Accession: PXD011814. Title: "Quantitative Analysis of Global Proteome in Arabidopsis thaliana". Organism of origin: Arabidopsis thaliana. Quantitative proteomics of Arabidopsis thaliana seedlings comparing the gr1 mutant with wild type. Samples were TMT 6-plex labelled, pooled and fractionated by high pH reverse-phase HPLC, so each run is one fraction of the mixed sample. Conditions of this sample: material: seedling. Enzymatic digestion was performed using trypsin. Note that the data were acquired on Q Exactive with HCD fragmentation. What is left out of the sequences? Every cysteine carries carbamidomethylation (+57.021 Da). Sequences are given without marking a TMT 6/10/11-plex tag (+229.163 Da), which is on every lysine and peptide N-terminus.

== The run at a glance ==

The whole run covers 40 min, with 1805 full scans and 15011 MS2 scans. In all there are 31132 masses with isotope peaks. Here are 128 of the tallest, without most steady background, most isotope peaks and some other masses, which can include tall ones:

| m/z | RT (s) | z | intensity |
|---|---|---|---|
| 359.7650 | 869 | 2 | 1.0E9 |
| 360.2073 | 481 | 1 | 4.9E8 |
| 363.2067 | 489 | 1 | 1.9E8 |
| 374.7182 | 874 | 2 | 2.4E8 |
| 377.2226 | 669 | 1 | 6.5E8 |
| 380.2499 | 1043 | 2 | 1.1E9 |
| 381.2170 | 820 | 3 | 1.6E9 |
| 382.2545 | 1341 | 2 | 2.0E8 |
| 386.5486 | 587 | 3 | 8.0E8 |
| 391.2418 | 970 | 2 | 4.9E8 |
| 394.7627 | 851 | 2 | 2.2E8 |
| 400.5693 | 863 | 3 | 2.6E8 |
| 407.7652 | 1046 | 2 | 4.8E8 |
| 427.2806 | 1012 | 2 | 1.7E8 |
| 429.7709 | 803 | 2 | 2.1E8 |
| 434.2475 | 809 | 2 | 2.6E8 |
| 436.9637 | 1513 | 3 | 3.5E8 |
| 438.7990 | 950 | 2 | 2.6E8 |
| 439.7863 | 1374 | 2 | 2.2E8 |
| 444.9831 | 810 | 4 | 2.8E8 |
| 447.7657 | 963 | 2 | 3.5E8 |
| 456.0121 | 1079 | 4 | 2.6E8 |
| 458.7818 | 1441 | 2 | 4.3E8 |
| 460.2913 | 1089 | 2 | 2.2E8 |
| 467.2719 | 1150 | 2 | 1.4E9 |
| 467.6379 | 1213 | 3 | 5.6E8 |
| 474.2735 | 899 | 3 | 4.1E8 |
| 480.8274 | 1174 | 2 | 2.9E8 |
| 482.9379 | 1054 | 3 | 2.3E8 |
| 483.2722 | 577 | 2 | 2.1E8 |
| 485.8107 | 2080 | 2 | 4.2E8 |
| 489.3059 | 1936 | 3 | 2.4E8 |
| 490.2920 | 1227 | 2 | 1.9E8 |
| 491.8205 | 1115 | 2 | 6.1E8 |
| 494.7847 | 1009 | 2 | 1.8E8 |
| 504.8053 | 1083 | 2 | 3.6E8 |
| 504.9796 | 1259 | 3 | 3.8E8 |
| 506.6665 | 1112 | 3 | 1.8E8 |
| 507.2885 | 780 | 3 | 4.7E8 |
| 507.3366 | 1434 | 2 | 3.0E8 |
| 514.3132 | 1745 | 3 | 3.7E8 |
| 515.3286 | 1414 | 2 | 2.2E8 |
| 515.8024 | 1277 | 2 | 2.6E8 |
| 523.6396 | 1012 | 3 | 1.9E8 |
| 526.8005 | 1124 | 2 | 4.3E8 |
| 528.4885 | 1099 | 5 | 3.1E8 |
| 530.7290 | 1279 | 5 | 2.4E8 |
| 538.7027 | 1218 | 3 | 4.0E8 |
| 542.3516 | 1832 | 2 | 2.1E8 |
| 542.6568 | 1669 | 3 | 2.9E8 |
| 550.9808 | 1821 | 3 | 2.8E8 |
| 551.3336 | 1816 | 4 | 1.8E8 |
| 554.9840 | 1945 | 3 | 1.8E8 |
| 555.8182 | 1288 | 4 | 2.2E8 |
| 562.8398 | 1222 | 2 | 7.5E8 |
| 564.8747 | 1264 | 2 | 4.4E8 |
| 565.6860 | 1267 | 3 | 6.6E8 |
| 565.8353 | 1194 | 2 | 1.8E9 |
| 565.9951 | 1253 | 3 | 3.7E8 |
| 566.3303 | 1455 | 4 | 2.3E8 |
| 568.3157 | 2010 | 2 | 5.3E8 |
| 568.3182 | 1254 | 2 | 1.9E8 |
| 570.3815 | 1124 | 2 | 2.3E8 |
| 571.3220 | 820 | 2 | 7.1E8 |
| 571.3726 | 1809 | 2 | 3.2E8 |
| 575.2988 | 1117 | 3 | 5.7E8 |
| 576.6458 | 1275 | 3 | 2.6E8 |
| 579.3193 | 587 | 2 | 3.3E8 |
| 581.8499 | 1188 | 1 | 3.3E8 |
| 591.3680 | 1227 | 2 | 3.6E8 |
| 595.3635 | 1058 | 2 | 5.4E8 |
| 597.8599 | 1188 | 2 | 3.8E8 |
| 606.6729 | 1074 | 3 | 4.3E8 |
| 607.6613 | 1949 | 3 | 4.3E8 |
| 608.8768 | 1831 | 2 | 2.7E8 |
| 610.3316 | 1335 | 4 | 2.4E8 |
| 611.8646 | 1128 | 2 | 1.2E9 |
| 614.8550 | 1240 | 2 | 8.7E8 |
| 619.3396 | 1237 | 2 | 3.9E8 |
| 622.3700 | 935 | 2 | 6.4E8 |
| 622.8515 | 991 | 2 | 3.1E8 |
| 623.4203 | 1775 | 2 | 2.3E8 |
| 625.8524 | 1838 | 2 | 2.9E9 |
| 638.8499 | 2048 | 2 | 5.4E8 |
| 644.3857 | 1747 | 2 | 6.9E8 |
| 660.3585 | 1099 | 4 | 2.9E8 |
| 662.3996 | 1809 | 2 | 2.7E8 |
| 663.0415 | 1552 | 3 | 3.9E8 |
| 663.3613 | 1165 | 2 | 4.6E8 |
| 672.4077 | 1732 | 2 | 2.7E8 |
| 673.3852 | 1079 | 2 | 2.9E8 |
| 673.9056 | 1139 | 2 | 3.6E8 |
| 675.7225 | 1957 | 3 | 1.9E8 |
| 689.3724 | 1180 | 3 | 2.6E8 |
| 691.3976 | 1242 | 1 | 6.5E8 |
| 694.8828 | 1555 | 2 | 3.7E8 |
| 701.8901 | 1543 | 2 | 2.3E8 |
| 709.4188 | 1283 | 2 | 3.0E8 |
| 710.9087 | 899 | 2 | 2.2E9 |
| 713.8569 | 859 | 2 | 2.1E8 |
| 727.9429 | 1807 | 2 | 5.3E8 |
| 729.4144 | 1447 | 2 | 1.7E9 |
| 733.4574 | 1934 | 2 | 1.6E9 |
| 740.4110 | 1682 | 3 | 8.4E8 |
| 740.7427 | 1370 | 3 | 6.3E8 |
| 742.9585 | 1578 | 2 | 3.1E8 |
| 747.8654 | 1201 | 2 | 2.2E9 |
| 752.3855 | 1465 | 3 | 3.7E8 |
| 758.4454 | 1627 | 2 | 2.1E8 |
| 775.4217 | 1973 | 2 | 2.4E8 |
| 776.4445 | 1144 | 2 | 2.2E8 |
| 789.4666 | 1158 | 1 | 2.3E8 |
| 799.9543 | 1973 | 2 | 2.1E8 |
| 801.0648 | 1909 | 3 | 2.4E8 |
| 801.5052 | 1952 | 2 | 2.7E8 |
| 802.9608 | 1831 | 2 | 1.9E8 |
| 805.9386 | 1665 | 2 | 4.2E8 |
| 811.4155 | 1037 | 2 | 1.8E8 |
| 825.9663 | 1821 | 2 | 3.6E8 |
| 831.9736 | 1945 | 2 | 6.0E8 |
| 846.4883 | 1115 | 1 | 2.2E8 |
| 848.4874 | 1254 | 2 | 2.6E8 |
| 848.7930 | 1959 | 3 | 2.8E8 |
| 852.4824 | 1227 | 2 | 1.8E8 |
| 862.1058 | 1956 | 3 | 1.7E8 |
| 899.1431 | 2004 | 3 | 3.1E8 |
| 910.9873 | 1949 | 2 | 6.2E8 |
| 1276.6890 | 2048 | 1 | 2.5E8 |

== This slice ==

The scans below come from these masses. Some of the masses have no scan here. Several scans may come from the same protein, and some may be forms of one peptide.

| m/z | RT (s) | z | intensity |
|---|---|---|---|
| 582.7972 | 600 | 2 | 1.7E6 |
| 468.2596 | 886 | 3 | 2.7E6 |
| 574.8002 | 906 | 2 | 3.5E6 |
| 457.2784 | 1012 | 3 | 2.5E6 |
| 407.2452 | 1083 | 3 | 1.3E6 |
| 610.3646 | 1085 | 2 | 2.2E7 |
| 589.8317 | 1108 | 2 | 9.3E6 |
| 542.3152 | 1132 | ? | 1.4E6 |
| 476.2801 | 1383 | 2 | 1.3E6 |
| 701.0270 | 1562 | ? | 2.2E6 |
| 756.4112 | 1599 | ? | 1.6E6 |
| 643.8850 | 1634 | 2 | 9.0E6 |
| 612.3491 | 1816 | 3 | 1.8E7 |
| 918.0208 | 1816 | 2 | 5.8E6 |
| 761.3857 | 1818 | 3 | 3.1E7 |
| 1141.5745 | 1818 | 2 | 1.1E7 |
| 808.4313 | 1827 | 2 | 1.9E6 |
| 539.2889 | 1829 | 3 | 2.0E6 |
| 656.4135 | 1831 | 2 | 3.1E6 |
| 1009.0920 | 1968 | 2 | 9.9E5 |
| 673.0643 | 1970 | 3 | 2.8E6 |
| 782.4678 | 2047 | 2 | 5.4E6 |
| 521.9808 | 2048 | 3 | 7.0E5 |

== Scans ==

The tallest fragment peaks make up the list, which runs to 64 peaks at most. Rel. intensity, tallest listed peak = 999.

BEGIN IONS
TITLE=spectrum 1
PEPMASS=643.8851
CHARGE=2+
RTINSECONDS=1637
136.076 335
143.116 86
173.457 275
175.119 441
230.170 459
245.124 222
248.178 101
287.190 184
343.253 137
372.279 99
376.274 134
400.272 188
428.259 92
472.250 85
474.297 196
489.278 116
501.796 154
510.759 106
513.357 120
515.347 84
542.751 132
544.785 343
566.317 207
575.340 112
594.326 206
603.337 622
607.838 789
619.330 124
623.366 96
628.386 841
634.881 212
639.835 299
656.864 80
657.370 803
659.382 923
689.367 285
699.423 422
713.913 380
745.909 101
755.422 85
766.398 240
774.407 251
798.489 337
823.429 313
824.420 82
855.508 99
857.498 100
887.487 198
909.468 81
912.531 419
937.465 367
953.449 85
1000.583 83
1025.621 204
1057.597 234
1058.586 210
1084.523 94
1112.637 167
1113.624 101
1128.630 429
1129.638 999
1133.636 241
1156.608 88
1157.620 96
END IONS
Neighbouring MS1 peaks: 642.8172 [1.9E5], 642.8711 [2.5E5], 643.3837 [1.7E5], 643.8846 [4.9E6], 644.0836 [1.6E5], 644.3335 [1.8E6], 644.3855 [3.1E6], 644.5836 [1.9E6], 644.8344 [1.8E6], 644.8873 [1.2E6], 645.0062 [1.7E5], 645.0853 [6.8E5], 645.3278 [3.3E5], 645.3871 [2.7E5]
Leading candidate: GLIDAVGGLSR (confidence 0.99)
Peaks accounted for:
175.12,y1
230.17,intact tag
245.12,y2-NH3
287.19,b1
372.28,a2
400.27,b2
472.25,y5-NH3
489.28,y5
513.36,b3
628.39,b4
634.88,precursor-H2O 2+
659.38,y7
699.42,b5
774.41,y8
798.49,b6
855.51,b7
887.49,y9
912.53,b8
1000.58,y10
1025.62,b9
1112.64,b10

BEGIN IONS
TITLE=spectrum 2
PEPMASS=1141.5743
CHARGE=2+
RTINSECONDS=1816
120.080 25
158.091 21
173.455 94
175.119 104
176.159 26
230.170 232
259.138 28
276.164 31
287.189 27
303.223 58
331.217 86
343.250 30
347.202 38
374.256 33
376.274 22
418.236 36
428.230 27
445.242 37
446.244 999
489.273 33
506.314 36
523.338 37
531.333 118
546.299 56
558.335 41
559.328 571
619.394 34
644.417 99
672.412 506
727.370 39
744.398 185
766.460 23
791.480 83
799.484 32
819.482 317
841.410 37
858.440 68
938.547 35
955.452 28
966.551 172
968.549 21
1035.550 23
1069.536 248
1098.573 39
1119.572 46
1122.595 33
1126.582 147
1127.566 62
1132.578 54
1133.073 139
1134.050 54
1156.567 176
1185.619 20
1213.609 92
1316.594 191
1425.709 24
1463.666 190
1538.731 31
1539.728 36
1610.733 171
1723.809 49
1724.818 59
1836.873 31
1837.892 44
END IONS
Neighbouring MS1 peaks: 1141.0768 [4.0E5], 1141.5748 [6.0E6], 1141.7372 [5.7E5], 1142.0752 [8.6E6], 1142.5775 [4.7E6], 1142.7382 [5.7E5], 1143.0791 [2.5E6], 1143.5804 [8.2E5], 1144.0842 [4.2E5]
Leading candidate: TDIIFFCSPNNPTGAAATR (confidence 0.99)
Peaks accounted for:
120.08,F immonium
158.09,y1-NH3
175.12,y1
230.17,intact tag
259.14,y2-NH3
276.16,y2
303.22,a1
331.22,b1
347.20,y3
418.24,y4
428.23,b2-H2O
446.24,b2
489.27,y5
531.33,a3
546.30,y6
559.33,b3
644.42,a4
672.41,b4
727.37,y8-NH3
744.40,y8
791.48,a5
819.48,b5
841.41,y9-NH3
858.44,y9
938.55,a6
955.45,y10-NH3
966.55,b6
1069.54,y11
1126.58,b7
1132.58,precursor-H2O 2+
1133.07,precursor-NH3 2+
1156.57,y12
1185.62,a8
1213.61,b8
1316.59,y13
1463.67,y14
1538.73,b11
1539.73,b11 M+1
1610.73,y15
1723.81,y16
1724.82,y16 M+1

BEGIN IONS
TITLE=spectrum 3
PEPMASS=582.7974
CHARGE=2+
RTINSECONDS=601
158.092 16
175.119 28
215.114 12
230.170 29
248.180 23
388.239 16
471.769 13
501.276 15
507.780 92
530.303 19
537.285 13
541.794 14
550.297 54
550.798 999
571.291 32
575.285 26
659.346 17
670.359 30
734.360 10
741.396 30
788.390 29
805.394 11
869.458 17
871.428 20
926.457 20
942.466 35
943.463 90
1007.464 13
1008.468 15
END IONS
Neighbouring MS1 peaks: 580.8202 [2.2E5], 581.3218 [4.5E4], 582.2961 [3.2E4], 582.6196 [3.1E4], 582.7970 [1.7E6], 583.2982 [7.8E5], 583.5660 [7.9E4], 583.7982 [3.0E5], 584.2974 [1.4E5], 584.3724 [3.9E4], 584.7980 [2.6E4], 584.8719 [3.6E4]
Leading candidate: M[Oxidation]EEVAQGR (confidence 0.90)
Peaks accounted for:
158.09,y1-NH3
175.12,y1
215.11,y2-NH3
230.17,intact tag
530.30,y5
550.80,precursor-CH4SO 2+
571.29,b3-CH4SO
659.35,y6
670.36,b4-CH4SO
734.36,b4
741.40,b5-CH4SO
788.39,y7
805.39,b5
869.46,b6-CH4SO

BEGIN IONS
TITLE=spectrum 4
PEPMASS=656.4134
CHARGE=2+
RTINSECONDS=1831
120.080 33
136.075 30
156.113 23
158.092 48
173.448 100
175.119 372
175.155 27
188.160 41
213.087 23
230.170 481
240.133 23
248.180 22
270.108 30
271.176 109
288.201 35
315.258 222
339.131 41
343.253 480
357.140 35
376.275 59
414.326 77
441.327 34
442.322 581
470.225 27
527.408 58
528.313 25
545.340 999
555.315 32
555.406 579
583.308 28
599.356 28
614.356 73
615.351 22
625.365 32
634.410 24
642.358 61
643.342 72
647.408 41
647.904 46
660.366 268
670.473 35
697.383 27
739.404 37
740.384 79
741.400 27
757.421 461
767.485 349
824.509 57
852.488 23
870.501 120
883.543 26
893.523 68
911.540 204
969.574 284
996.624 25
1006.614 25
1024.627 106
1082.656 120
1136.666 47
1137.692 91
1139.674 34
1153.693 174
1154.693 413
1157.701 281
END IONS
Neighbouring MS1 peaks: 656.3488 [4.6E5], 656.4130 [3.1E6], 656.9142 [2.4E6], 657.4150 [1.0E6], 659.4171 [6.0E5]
Leading candidate: LVLPDGSILR (confidence 0.99)
Peaks accounted for:
158.09,y1-NH3
175.12,y1
213.09,PD internal
230.17,intact tag
270.11,PDG internal
271.18,y2-NH3
288.20,y2
315.26,a1
343.25,b1
357.14,PDGS internal
414.33,a2
442.32,b2
470.23,PDGSI internal
527.41,a3
528.31,y5-NH3
545.34,y5
555.41,b3
583.31,PDGSIL internal
642.36,y6-H2O
643.34,y6-NH3
647.41,precursor-H2O 2+
647.90,precursor-NH3 2+
660.37,y6
739.40,y7-H2O
757.42,y7
767.49,b5
824.51,b6
852.49,y8-H2O
870.50,y8
883.54,a7
893.52,b7-H2O
911.54,b7
969.57,y9
996.62,a8
1006.61,b8-H2O
1024.63,b8

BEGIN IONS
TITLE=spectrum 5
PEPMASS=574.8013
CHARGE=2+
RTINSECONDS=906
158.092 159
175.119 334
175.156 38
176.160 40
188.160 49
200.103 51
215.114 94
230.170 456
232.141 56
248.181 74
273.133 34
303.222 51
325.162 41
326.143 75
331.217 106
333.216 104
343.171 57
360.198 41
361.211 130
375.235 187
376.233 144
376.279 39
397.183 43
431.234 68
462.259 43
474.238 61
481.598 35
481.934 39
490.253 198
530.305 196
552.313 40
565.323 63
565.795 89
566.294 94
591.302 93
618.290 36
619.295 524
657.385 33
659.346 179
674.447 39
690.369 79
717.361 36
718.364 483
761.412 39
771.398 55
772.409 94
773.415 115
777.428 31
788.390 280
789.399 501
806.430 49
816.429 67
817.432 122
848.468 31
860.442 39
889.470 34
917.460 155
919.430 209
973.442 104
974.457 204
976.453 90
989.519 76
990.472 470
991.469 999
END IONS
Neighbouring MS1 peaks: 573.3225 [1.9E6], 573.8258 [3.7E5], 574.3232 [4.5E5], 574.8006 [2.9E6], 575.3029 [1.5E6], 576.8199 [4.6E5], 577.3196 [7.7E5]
Relative to scan 3, this peptide measures about 15.99 Da lighter. The peaks in common include scan 3's y1, y5, y6 and y7. Moved by the same mass: scan 3's b4 to 718.36, b5 to 789.40.
Leading candidate: MEEVAQGR (confidence 0.99)
Peaks accounted for:
158.09,y1-NH3
175.12,y1
200.10,AQ internal
215.11,y2-NH3
230.17,intact tag
232.14,y2
333.22,a1
343.17,y3-NH3
360.20,y3
361.21,b1
431.23,y4
462.26,a2
490.25,b2
530.31,y5
565.80,precursor-H2O 2+
566.29,precursor-H2O 2+ M+1
591.30,a3
619.30,b3
659.35,y6
690.37,a4
718.36,b4
788.39,y7
789.40,b5
889.47,a6
917.46,b6

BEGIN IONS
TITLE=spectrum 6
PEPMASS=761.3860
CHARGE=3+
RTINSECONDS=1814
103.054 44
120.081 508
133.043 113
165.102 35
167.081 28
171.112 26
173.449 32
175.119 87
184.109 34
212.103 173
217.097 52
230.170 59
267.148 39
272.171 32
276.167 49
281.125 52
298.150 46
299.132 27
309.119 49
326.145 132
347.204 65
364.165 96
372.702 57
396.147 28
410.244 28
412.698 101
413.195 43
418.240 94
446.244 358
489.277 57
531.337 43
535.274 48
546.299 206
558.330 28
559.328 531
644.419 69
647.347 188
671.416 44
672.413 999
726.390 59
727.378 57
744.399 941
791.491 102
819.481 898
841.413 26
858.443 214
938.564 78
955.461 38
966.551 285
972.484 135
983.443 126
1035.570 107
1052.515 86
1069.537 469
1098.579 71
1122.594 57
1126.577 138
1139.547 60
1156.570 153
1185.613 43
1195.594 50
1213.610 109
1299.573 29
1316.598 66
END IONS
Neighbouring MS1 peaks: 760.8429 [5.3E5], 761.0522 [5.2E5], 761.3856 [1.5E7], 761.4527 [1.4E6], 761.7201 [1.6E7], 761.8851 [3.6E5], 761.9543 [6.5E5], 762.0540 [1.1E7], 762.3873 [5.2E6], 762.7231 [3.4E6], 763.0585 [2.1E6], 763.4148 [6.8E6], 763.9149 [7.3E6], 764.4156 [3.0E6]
Same neutral mass as scan 2, at another charge and at about the same time. Shared peaks include scan 2's y4, y5, y6, y8, y9, y11, y12 and y13.
Leading candidate: TDIIFFCSPNNPTGAAATR (confidence 0.99)
Peaks accounted for:
120.08,F immonium
133.04,C(cam) immonium
165.10,y3-H2O 2+
175.12,y1
184.11,PN-CO internal
212.10,PN internal
230.17,intact tag
276.17,y2
281.13,SPN-H2O internal
299.13,SPN internal
326.15,PNN internal
347.20,y3
372.70,y8 2+
418.24,y4
446.24,b2
489.28,y5
531.34,a3
535.27,y11 2+
546.30,y6
559.33,b3
644.42,a4
647.35,y7
672.41,b4
726.39,y8-H2O
727.38,y8-NH3
744.40,y8
791.49,a5
819.48,b5
841.41,y9-NH3
858.44,y9
955.46,y10-NH3
966.55,b6
972.48,y10
1052.52,y11-NH3
1069.54,y11
1098.58,a7
1126.58,b7
1139.55,y12-NH3
1156.57,y12
1185.61,a8
1195.59,b8-H2O
1213.61,b8
1299.57,y13-NH3
1316.60,y13

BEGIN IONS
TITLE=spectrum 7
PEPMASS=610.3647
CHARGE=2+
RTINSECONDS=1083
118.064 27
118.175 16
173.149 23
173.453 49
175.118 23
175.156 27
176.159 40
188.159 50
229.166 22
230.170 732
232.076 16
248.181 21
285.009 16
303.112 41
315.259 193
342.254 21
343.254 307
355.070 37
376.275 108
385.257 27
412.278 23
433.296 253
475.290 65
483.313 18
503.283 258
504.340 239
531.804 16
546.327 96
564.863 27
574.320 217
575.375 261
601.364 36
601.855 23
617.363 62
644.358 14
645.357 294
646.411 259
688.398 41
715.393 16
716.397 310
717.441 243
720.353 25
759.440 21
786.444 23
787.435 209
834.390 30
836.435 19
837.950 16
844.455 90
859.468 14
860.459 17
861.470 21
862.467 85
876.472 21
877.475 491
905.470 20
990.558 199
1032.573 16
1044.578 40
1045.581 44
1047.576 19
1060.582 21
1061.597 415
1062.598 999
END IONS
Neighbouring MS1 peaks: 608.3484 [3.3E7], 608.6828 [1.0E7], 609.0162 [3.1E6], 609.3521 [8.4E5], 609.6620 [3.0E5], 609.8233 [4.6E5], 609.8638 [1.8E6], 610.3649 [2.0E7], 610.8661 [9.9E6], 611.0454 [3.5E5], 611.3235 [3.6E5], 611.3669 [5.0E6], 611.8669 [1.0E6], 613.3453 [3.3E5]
Leading candidate: LCAAAAGK (confidence 0.99)
Peaks accounted for:
230.17,intact tag
232.08,CA internal
303.11,CAA internal
315.26,a1
343.25,b1
376.28,y1
433.30,y2
475.29,a2
503.28,b2
504.34,y3
546.33,a3
574.32,b3
575.38,y4
601.36,precursor-H2O 2+
601.86,precursor-NH3 2+
617.36,a4
645.36,b4
646.41,y5
688.40,a5
716.40,b5
717.44,y6
759.44,a6
787.44,b6
844.46,b7
860.46,y7-NH3
877.48,y7

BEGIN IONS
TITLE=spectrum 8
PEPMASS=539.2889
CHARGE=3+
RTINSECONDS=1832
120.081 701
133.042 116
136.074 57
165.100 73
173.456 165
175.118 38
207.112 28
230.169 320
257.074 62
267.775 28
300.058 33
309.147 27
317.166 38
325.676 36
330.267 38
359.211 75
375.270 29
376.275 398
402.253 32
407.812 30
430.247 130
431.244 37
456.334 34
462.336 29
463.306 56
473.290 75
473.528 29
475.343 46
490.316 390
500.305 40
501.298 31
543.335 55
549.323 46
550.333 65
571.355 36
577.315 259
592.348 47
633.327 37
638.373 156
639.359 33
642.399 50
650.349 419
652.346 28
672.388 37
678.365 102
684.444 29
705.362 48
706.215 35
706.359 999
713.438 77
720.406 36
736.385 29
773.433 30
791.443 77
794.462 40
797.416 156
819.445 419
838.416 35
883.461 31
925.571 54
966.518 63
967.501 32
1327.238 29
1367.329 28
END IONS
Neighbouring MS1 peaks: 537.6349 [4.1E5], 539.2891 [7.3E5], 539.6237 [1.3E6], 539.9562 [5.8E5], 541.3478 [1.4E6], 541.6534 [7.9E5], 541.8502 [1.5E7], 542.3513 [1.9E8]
Leading candidate: EAFEIFCNK (confidence 0.99)
Peaks accounted for:
120.08,F immonium
133.04,C(cam) immonium
230.17,intact tag
317.17,y3-NH3 2+
325.68,y3 2+
359.21,b1
376.28,y1
402.25,a2
430.25,b2
473.29,y2-NH3
490.32,y2
549.32,a3
577.32,b3
633.33,y3-NH3
650.35,y3
678.37,a4
706.36,b4
791.44,a5
797.42,y4
819.45,b5
966.52,b6

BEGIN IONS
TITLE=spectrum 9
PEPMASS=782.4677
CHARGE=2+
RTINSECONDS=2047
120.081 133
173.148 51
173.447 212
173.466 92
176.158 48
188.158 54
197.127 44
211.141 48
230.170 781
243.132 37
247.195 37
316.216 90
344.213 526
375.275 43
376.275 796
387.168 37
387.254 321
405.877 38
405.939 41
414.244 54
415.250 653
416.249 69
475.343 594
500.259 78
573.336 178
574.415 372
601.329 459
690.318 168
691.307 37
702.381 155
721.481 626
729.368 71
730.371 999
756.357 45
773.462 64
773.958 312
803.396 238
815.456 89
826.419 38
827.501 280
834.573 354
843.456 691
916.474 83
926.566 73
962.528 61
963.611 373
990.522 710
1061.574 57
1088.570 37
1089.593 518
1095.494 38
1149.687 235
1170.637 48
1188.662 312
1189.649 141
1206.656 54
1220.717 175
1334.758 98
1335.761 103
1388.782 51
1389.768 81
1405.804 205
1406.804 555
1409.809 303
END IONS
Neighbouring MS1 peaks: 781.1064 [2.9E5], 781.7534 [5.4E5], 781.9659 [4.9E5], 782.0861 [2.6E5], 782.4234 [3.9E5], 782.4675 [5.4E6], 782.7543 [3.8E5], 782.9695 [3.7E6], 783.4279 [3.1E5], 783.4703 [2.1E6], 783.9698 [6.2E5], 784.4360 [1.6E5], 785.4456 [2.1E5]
Leading candidate: NAWEIFVVK (confidence 0.99)
Peaks accounted for:
120.08,F immonium
230.17,intact tag
243.13,EI internal
316.22,a1
344.21,b1
376.28,y1
387.17,AWE internal
387.25,a2
415.25,b2
475.34,y2
573.34,a3
574.42,y3
601.33,b3
702.38,a4
721.48,y4
730.37,b4
773.46,precursor-H2O 2+
773.96,precursor-NH3 2+
815.46,a5
834.57,y5
843.46,b5
962.53,a6
963.61,y6
990.52,b6
1089.59,b7
1149.69,y7
1188.66,b8
1220.72,y8

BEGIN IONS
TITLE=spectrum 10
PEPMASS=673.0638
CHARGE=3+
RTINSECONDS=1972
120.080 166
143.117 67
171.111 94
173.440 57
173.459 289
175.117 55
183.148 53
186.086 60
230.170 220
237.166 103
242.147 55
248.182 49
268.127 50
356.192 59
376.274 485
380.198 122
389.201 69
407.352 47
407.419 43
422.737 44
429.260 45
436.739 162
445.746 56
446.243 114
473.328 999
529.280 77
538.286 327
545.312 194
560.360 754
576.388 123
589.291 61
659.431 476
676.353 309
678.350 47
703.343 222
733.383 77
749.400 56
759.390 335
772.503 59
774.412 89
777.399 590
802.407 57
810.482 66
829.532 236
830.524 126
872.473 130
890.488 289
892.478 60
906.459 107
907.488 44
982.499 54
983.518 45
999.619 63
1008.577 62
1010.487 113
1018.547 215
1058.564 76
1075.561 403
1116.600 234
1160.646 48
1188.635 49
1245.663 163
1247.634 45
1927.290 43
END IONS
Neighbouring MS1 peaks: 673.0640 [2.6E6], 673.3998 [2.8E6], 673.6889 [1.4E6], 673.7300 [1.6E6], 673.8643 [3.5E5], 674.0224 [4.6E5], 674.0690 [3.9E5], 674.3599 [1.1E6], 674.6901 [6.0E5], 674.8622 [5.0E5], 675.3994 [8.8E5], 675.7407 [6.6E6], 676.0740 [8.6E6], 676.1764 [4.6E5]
Leading candidate: TDVMTLQGLGLVSPK (confidence 0.99)
Peaks accounted for:
143.12,GL-CO internal
171.11,GL internal
186.09,QG internal
230.17,intact tag
237.17,y2 2+
242.15,LQ internal
356.19,QGLG internal
376.27,y1
446.24,b2
473.33,y2
545.31,b3
560.36,y3
659.43,y4
676.35,b4
749.40,a5
759.39,b5-H2O
772.50,y5
777.40,b5
829.53,y6
872.47,b6-H2O
890.49,b6
1018.55,b7
1075.56,b8
1160.65,a9
1188.64,b9
1245.66,b10

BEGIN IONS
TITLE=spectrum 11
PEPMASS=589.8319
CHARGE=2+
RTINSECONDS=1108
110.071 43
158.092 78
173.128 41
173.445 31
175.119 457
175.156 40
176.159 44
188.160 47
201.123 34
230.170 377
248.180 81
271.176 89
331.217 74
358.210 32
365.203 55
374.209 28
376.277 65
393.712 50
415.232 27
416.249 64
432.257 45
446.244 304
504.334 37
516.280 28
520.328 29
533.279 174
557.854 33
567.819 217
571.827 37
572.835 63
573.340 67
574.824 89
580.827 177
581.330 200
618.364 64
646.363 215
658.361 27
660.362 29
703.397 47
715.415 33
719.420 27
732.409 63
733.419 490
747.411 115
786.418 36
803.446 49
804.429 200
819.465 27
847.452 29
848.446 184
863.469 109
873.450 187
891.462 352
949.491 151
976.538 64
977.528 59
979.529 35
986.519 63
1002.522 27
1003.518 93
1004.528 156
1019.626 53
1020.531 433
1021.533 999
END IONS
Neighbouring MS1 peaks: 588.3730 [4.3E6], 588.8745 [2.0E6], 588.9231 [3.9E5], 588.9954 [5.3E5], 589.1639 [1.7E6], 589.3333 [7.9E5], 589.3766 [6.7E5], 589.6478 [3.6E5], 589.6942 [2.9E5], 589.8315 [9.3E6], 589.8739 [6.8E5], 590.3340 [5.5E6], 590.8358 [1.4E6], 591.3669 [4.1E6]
Leading candidate: TDSLTGSIR (confidence 0.99)
Peaks accounted for:
158.09,y1-NH3
173.13,SL-CO internal
175.12,y1
201.12,SL internal
230.17,intact tag
271.18,y2-NH3
331.22,b1
358.21,y3-NH3
415.23,y4-NH3
432.26,y4
446.24,b2
516.28,y5-NH3
533.28,b3
580.83,precursor-H2O 2+
581.33,precursor-H2O 2+ M+1
618.36,a4
646.36,b4
715.42,y7-H2O
733.42,y7
747.41,b5
786.42,b6-H2O
804.43,b6
848.45,y8
863.47,a7
873.45,b7-H2O
891.46,b7

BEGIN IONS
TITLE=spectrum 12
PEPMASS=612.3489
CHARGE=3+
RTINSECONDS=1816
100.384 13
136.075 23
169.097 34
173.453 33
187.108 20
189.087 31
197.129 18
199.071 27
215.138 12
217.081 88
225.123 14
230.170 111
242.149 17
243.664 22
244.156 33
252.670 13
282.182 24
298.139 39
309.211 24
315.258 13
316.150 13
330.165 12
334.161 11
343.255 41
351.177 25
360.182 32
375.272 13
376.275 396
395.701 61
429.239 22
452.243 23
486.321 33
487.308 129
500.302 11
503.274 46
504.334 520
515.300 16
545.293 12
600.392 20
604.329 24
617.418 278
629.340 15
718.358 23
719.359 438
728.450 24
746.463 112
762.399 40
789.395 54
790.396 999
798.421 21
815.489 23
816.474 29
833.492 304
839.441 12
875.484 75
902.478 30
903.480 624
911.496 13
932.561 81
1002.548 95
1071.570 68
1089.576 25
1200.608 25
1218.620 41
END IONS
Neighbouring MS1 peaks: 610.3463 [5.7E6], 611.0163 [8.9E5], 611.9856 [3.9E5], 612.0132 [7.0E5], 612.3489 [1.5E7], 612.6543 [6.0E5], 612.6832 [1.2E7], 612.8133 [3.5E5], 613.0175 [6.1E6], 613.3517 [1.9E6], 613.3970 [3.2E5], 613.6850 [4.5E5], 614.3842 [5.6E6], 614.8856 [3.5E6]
Leading candidate: ICTDAIVSELQK (confidence 0.99)
Peaks accounted for:
169.10,VS-H2O internal
187.11,VS internal
189.09,TD-CO internal
199.07,TD-H2O internal
217.08,TD internal
230.17,intact tag
242.15,LQ internal
244.16,y2-NH3 2+
252.67,y2 2+
298.14,VSE-H2O internal
309.21,y3 2+
315.26,a1
316.15,VSE internal
330.17,SEL internal
343.26,b1
376.28,y1
486.32,y2-H2O
487.31,y2-NH3
504.33,y2
600.39,y3-NH3
604.33,b3
617.42,y3
719.36,b4
728.45,y4-H2O
746.46,y4
762.40,a5
790.40,b5
815.49,y5-H2O
833.49,y5
875.48,a6
903.48,b6
932.56,y6
1002.55,b7
1071.57,b8-H2O
1089.58,b8
1200.61,b9-H2O
1218.62,b9

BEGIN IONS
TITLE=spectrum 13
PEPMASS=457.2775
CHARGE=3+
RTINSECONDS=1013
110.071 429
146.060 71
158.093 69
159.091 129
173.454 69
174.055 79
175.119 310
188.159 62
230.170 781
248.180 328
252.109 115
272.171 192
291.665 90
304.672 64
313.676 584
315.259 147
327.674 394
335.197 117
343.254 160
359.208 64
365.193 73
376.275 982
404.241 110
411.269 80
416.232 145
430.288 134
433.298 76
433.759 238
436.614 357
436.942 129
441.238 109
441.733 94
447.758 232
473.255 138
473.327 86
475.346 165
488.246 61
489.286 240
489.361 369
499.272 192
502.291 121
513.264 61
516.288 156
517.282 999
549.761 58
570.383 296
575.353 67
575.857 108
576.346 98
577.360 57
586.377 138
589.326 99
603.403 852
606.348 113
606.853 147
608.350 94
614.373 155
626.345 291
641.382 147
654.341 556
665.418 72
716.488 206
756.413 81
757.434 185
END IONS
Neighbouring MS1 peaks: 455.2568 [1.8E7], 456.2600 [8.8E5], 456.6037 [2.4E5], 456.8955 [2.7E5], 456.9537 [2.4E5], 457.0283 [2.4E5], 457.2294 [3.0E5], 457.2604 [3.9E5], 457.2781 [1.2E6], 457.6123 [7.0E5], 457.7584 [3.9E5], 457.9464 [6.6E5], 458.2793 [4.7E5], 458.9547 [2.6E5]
Leading candidate: EGTHINLK (confidence 0.99)
Peaks accounted for:
110.07,H immonium
230.17,intact tag
327.67,b4 2+
365.19,HIN internal
376.28,y1
416.23,b2
441.24,b6 2+
489.29,a3
489.36,y2
499.27,b3-H2O
517.28,b3
586.38,y3-NH3
603.40,y3
626.35,a4
654.34,b4
716.49,y4

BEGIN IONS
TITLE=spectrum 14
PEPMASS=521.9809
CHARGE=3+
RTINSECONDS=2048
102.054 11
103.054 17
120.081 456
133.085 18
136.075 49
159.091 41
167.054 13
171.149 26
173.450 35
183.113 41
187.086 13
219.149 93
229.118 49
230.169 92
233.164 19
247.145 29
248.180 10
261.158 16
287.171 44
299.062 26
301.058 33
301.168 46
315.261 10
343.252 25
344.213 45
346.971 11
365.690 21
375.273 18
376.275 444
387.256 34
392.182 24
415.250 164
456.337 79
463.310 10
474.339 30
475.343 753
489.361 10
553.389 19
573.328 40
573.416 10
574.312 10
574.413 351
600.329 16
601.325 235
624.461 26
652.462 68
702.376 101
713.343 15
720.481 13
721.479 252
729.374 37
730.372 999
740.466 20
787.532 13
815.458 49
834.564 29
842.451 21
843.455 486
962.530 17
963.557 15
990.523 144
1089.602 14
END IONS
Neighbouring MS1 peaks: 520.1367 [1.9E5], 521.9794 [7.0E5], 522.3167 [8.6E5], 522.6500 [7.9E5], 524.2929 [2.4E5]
Same neutral mass as scan 9, in a different charge state and at about the same time. The peaks in common include scan 9's b4, b5, b6, y1, y2, y3, y4 and y5.
Leading candidate: NAWEIFVVK (confidence 0.99)
Peaks accounted for:
102.05,E immonium
120.08,F immonium
159.09,W immonium
219.15,FV-CO internal
230.17,intact tag
233.16,IF-CO internal
247.15,FV internal
261.16,IF internal
344.21,b1
376.28,y1
387.26,a2
415.25,b2
475.34,y2
573.33,a3
574.41,y3
601.33,b3
702.38,a4
713.34,b4-NH3
721.48,y4
730.37,b4
815.46,a5
834.56,y5
843.46,b5
962.53,a6
990.52,b6

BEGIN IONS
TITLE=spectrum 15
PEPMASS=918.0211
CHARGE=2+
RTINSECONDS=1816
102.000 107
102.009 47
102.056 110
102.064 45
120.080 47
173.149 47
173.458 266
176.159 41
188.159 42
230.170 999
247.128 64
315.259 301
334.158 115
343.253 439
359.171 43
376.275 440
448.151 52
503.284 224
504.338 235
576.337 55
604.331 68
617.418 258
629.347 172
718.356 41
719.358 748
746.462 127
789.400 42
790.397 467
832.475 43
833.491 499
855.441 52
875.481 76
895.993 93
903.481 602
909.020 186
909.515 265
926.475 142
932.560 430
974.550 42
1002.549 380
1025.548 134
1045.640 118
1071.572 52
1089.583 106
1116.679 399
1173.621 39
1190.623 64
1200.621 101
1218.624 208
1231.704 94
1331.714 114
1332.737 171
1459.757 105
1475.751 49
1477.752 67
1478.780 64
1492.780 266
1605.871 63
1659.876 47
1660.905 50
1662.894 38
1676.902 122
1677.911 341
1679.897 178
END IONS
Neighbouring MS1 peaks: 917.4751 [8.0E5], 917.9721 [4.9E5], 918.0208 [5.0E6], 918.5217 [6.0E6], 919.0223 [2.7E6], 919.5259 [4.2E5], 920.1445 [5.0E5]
Same neutral mass as scan 12, at another charge and at about the same time. Shared peaks include that scan's b8, b9, y1, y2, y3, y4, y5 and y6.
Leading candidate: ICTDAIVSELQK (confidence 0.99)
Peaks accounted for:
102.06,E immonium
230.17,intact tag
315.26,a1
343.25,b1
376.28,y1
448.15,CTDA internal
503.28,b2
504.34,y2
576.34,a3
604.33,b3
617.42,y3
719.36,b4
746.46,y4
790.40,b5
833.49,y5
875.48,a6
903.48,b6
909.02,precursor-H2O 2+
909.52,precursor-NH3 2+
932.56,y6
974.55,a7
1002.55,b7
1045.64,y7
1071.57,b8-H2O
1089.58,b8
1116.68,y8
1190.62,a9
1200.62,b9-H2O
1218.62,b9
1231.70,y9
1331.71,b10
1332.74,y10
1459.76,b11
1475.75,y11-NH3
1492.78,y11

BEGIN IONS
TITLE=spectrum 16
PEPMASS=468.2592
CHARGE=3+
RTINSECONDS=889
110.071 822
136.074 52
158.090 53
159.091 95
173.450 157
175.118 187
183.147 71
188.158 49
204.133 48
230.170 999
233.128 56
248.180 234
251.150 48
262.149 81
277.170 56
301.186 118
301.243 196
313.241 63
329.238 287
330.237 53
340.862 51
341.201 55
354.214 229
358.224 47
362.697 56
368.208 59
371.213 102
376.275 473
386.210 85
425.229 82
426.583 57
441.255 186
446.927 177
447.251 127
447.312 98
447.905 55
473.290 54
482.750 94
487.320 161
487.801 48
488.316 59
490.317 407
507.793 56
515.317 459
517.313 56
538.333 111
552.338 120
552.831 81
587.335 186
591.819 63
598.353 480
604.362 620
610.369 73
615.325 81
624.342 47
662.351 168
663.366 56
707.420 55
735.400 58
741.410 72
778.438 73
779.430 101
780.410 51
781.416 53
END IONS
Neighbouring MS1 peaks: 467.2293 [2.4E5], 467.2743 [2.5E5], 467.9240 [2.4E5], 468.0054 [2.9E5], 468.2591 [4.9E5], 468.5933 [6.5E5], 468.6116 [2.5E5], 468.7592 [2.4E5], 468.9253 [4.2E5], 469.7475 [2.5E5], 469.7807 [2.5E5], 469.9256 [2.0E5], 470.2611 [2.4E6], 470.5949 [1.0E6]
Leading candidate: VWM[Oxidation]HNNK (confidence 0.99)
Peaks accounted for:
110.07,H immonium
159.09,W immonium
230.17,intact tag
301.24,a1
329.24,b1
362.70,y4-NH3 2+
371.21,y4 2+
376.28,y1
446.93,precursor-CH4SO 3+
473.29,y2-NH3
487.32,a2
490.32,y2
515.32,b2
587.34,y3-NH3
598.35,b3-CH4SO
604.36,y3
662.35,b3

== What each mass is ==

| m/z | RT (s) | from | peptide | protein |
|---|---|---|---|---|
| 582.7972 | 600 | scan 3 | M[Oxidation]EEVAQGR | SPPA |
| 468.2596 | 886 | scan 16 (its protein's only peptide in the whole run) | VWM[Oxidation]HNNK | ZHD10 (or a close relative) (rests on one peptide) |
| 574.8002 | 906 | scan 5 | MEEVAQGR | SPPA |
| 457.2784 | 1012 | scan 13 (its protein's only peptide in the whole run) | EGTHINLK | SCPL48 (rests on one peptide) |
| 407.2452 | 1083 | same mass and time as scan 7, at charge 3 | LCAAAAGK | CSP41A |
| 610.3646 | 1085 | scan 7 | LCAAAAGK | CSP41A |
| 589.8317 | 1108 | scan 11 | TDSLTGSIR | RFS6 |
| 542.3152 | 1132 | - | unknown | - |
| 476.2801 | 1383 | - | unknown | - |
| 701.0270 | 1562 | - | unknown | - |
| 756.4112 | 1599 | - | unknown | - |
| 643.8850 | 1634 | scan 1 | GLIDAVGGLSR | SPPA |
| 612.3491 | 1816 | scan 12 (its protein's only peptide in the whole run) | ICTDAIVSELQK | PRS4 (rests on one peptide) |
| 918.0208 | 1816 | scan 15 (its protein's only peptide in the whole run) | ICTDAIVSELQK | PRS4 (rests on one peptide) |
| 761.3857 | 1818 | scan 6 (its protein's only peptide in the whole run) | TDIIFFCSPNNPTGAAATR | DAP (rests on one peptide) |
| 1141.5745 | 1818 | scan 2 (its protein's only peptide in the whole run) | TDIIFFCSPNNPTGAAATR | DAP (rests on one peptide) |
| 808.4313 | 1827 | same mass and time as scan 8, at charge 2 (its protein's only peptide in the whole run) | EAFEIFCNK | CUL1 (rests on one peptide) |
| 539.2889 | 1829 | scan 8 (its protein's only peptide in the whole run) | EAFEIFCNK | CUL1 (rests on one peptide) |
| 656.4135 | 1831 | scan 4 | LVLPDGSILR | RFS6 |
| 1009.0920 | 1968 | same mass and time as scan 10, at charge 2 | TDVMTLQGLGLVSPK | RFS6 |
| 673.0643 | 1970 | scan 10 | TDVMTLQGLGLVSPK | RFS6 |
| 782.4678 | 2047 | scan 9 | NAWEIFVVK | SPPA |
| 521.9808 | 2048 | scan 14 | NAWEIFVVK | SPPA |

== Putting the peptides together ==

- Scans 1, 3, 5, 9 and 14: 3 peptides of Serine protease SPPA, chloroplastic (SPPA, Q9C9C0). These scans cover residues 102-110, 556-563 and 574-584 of its 677 residues.
- Scans 4, 10 and 11: 3 peptides of Probable galactinol--sucrose galactosyltransferase 6 (RFS6, Q8RX87). These scans cover residues 345-359, 519-528 and 588-596 of its 749 residues.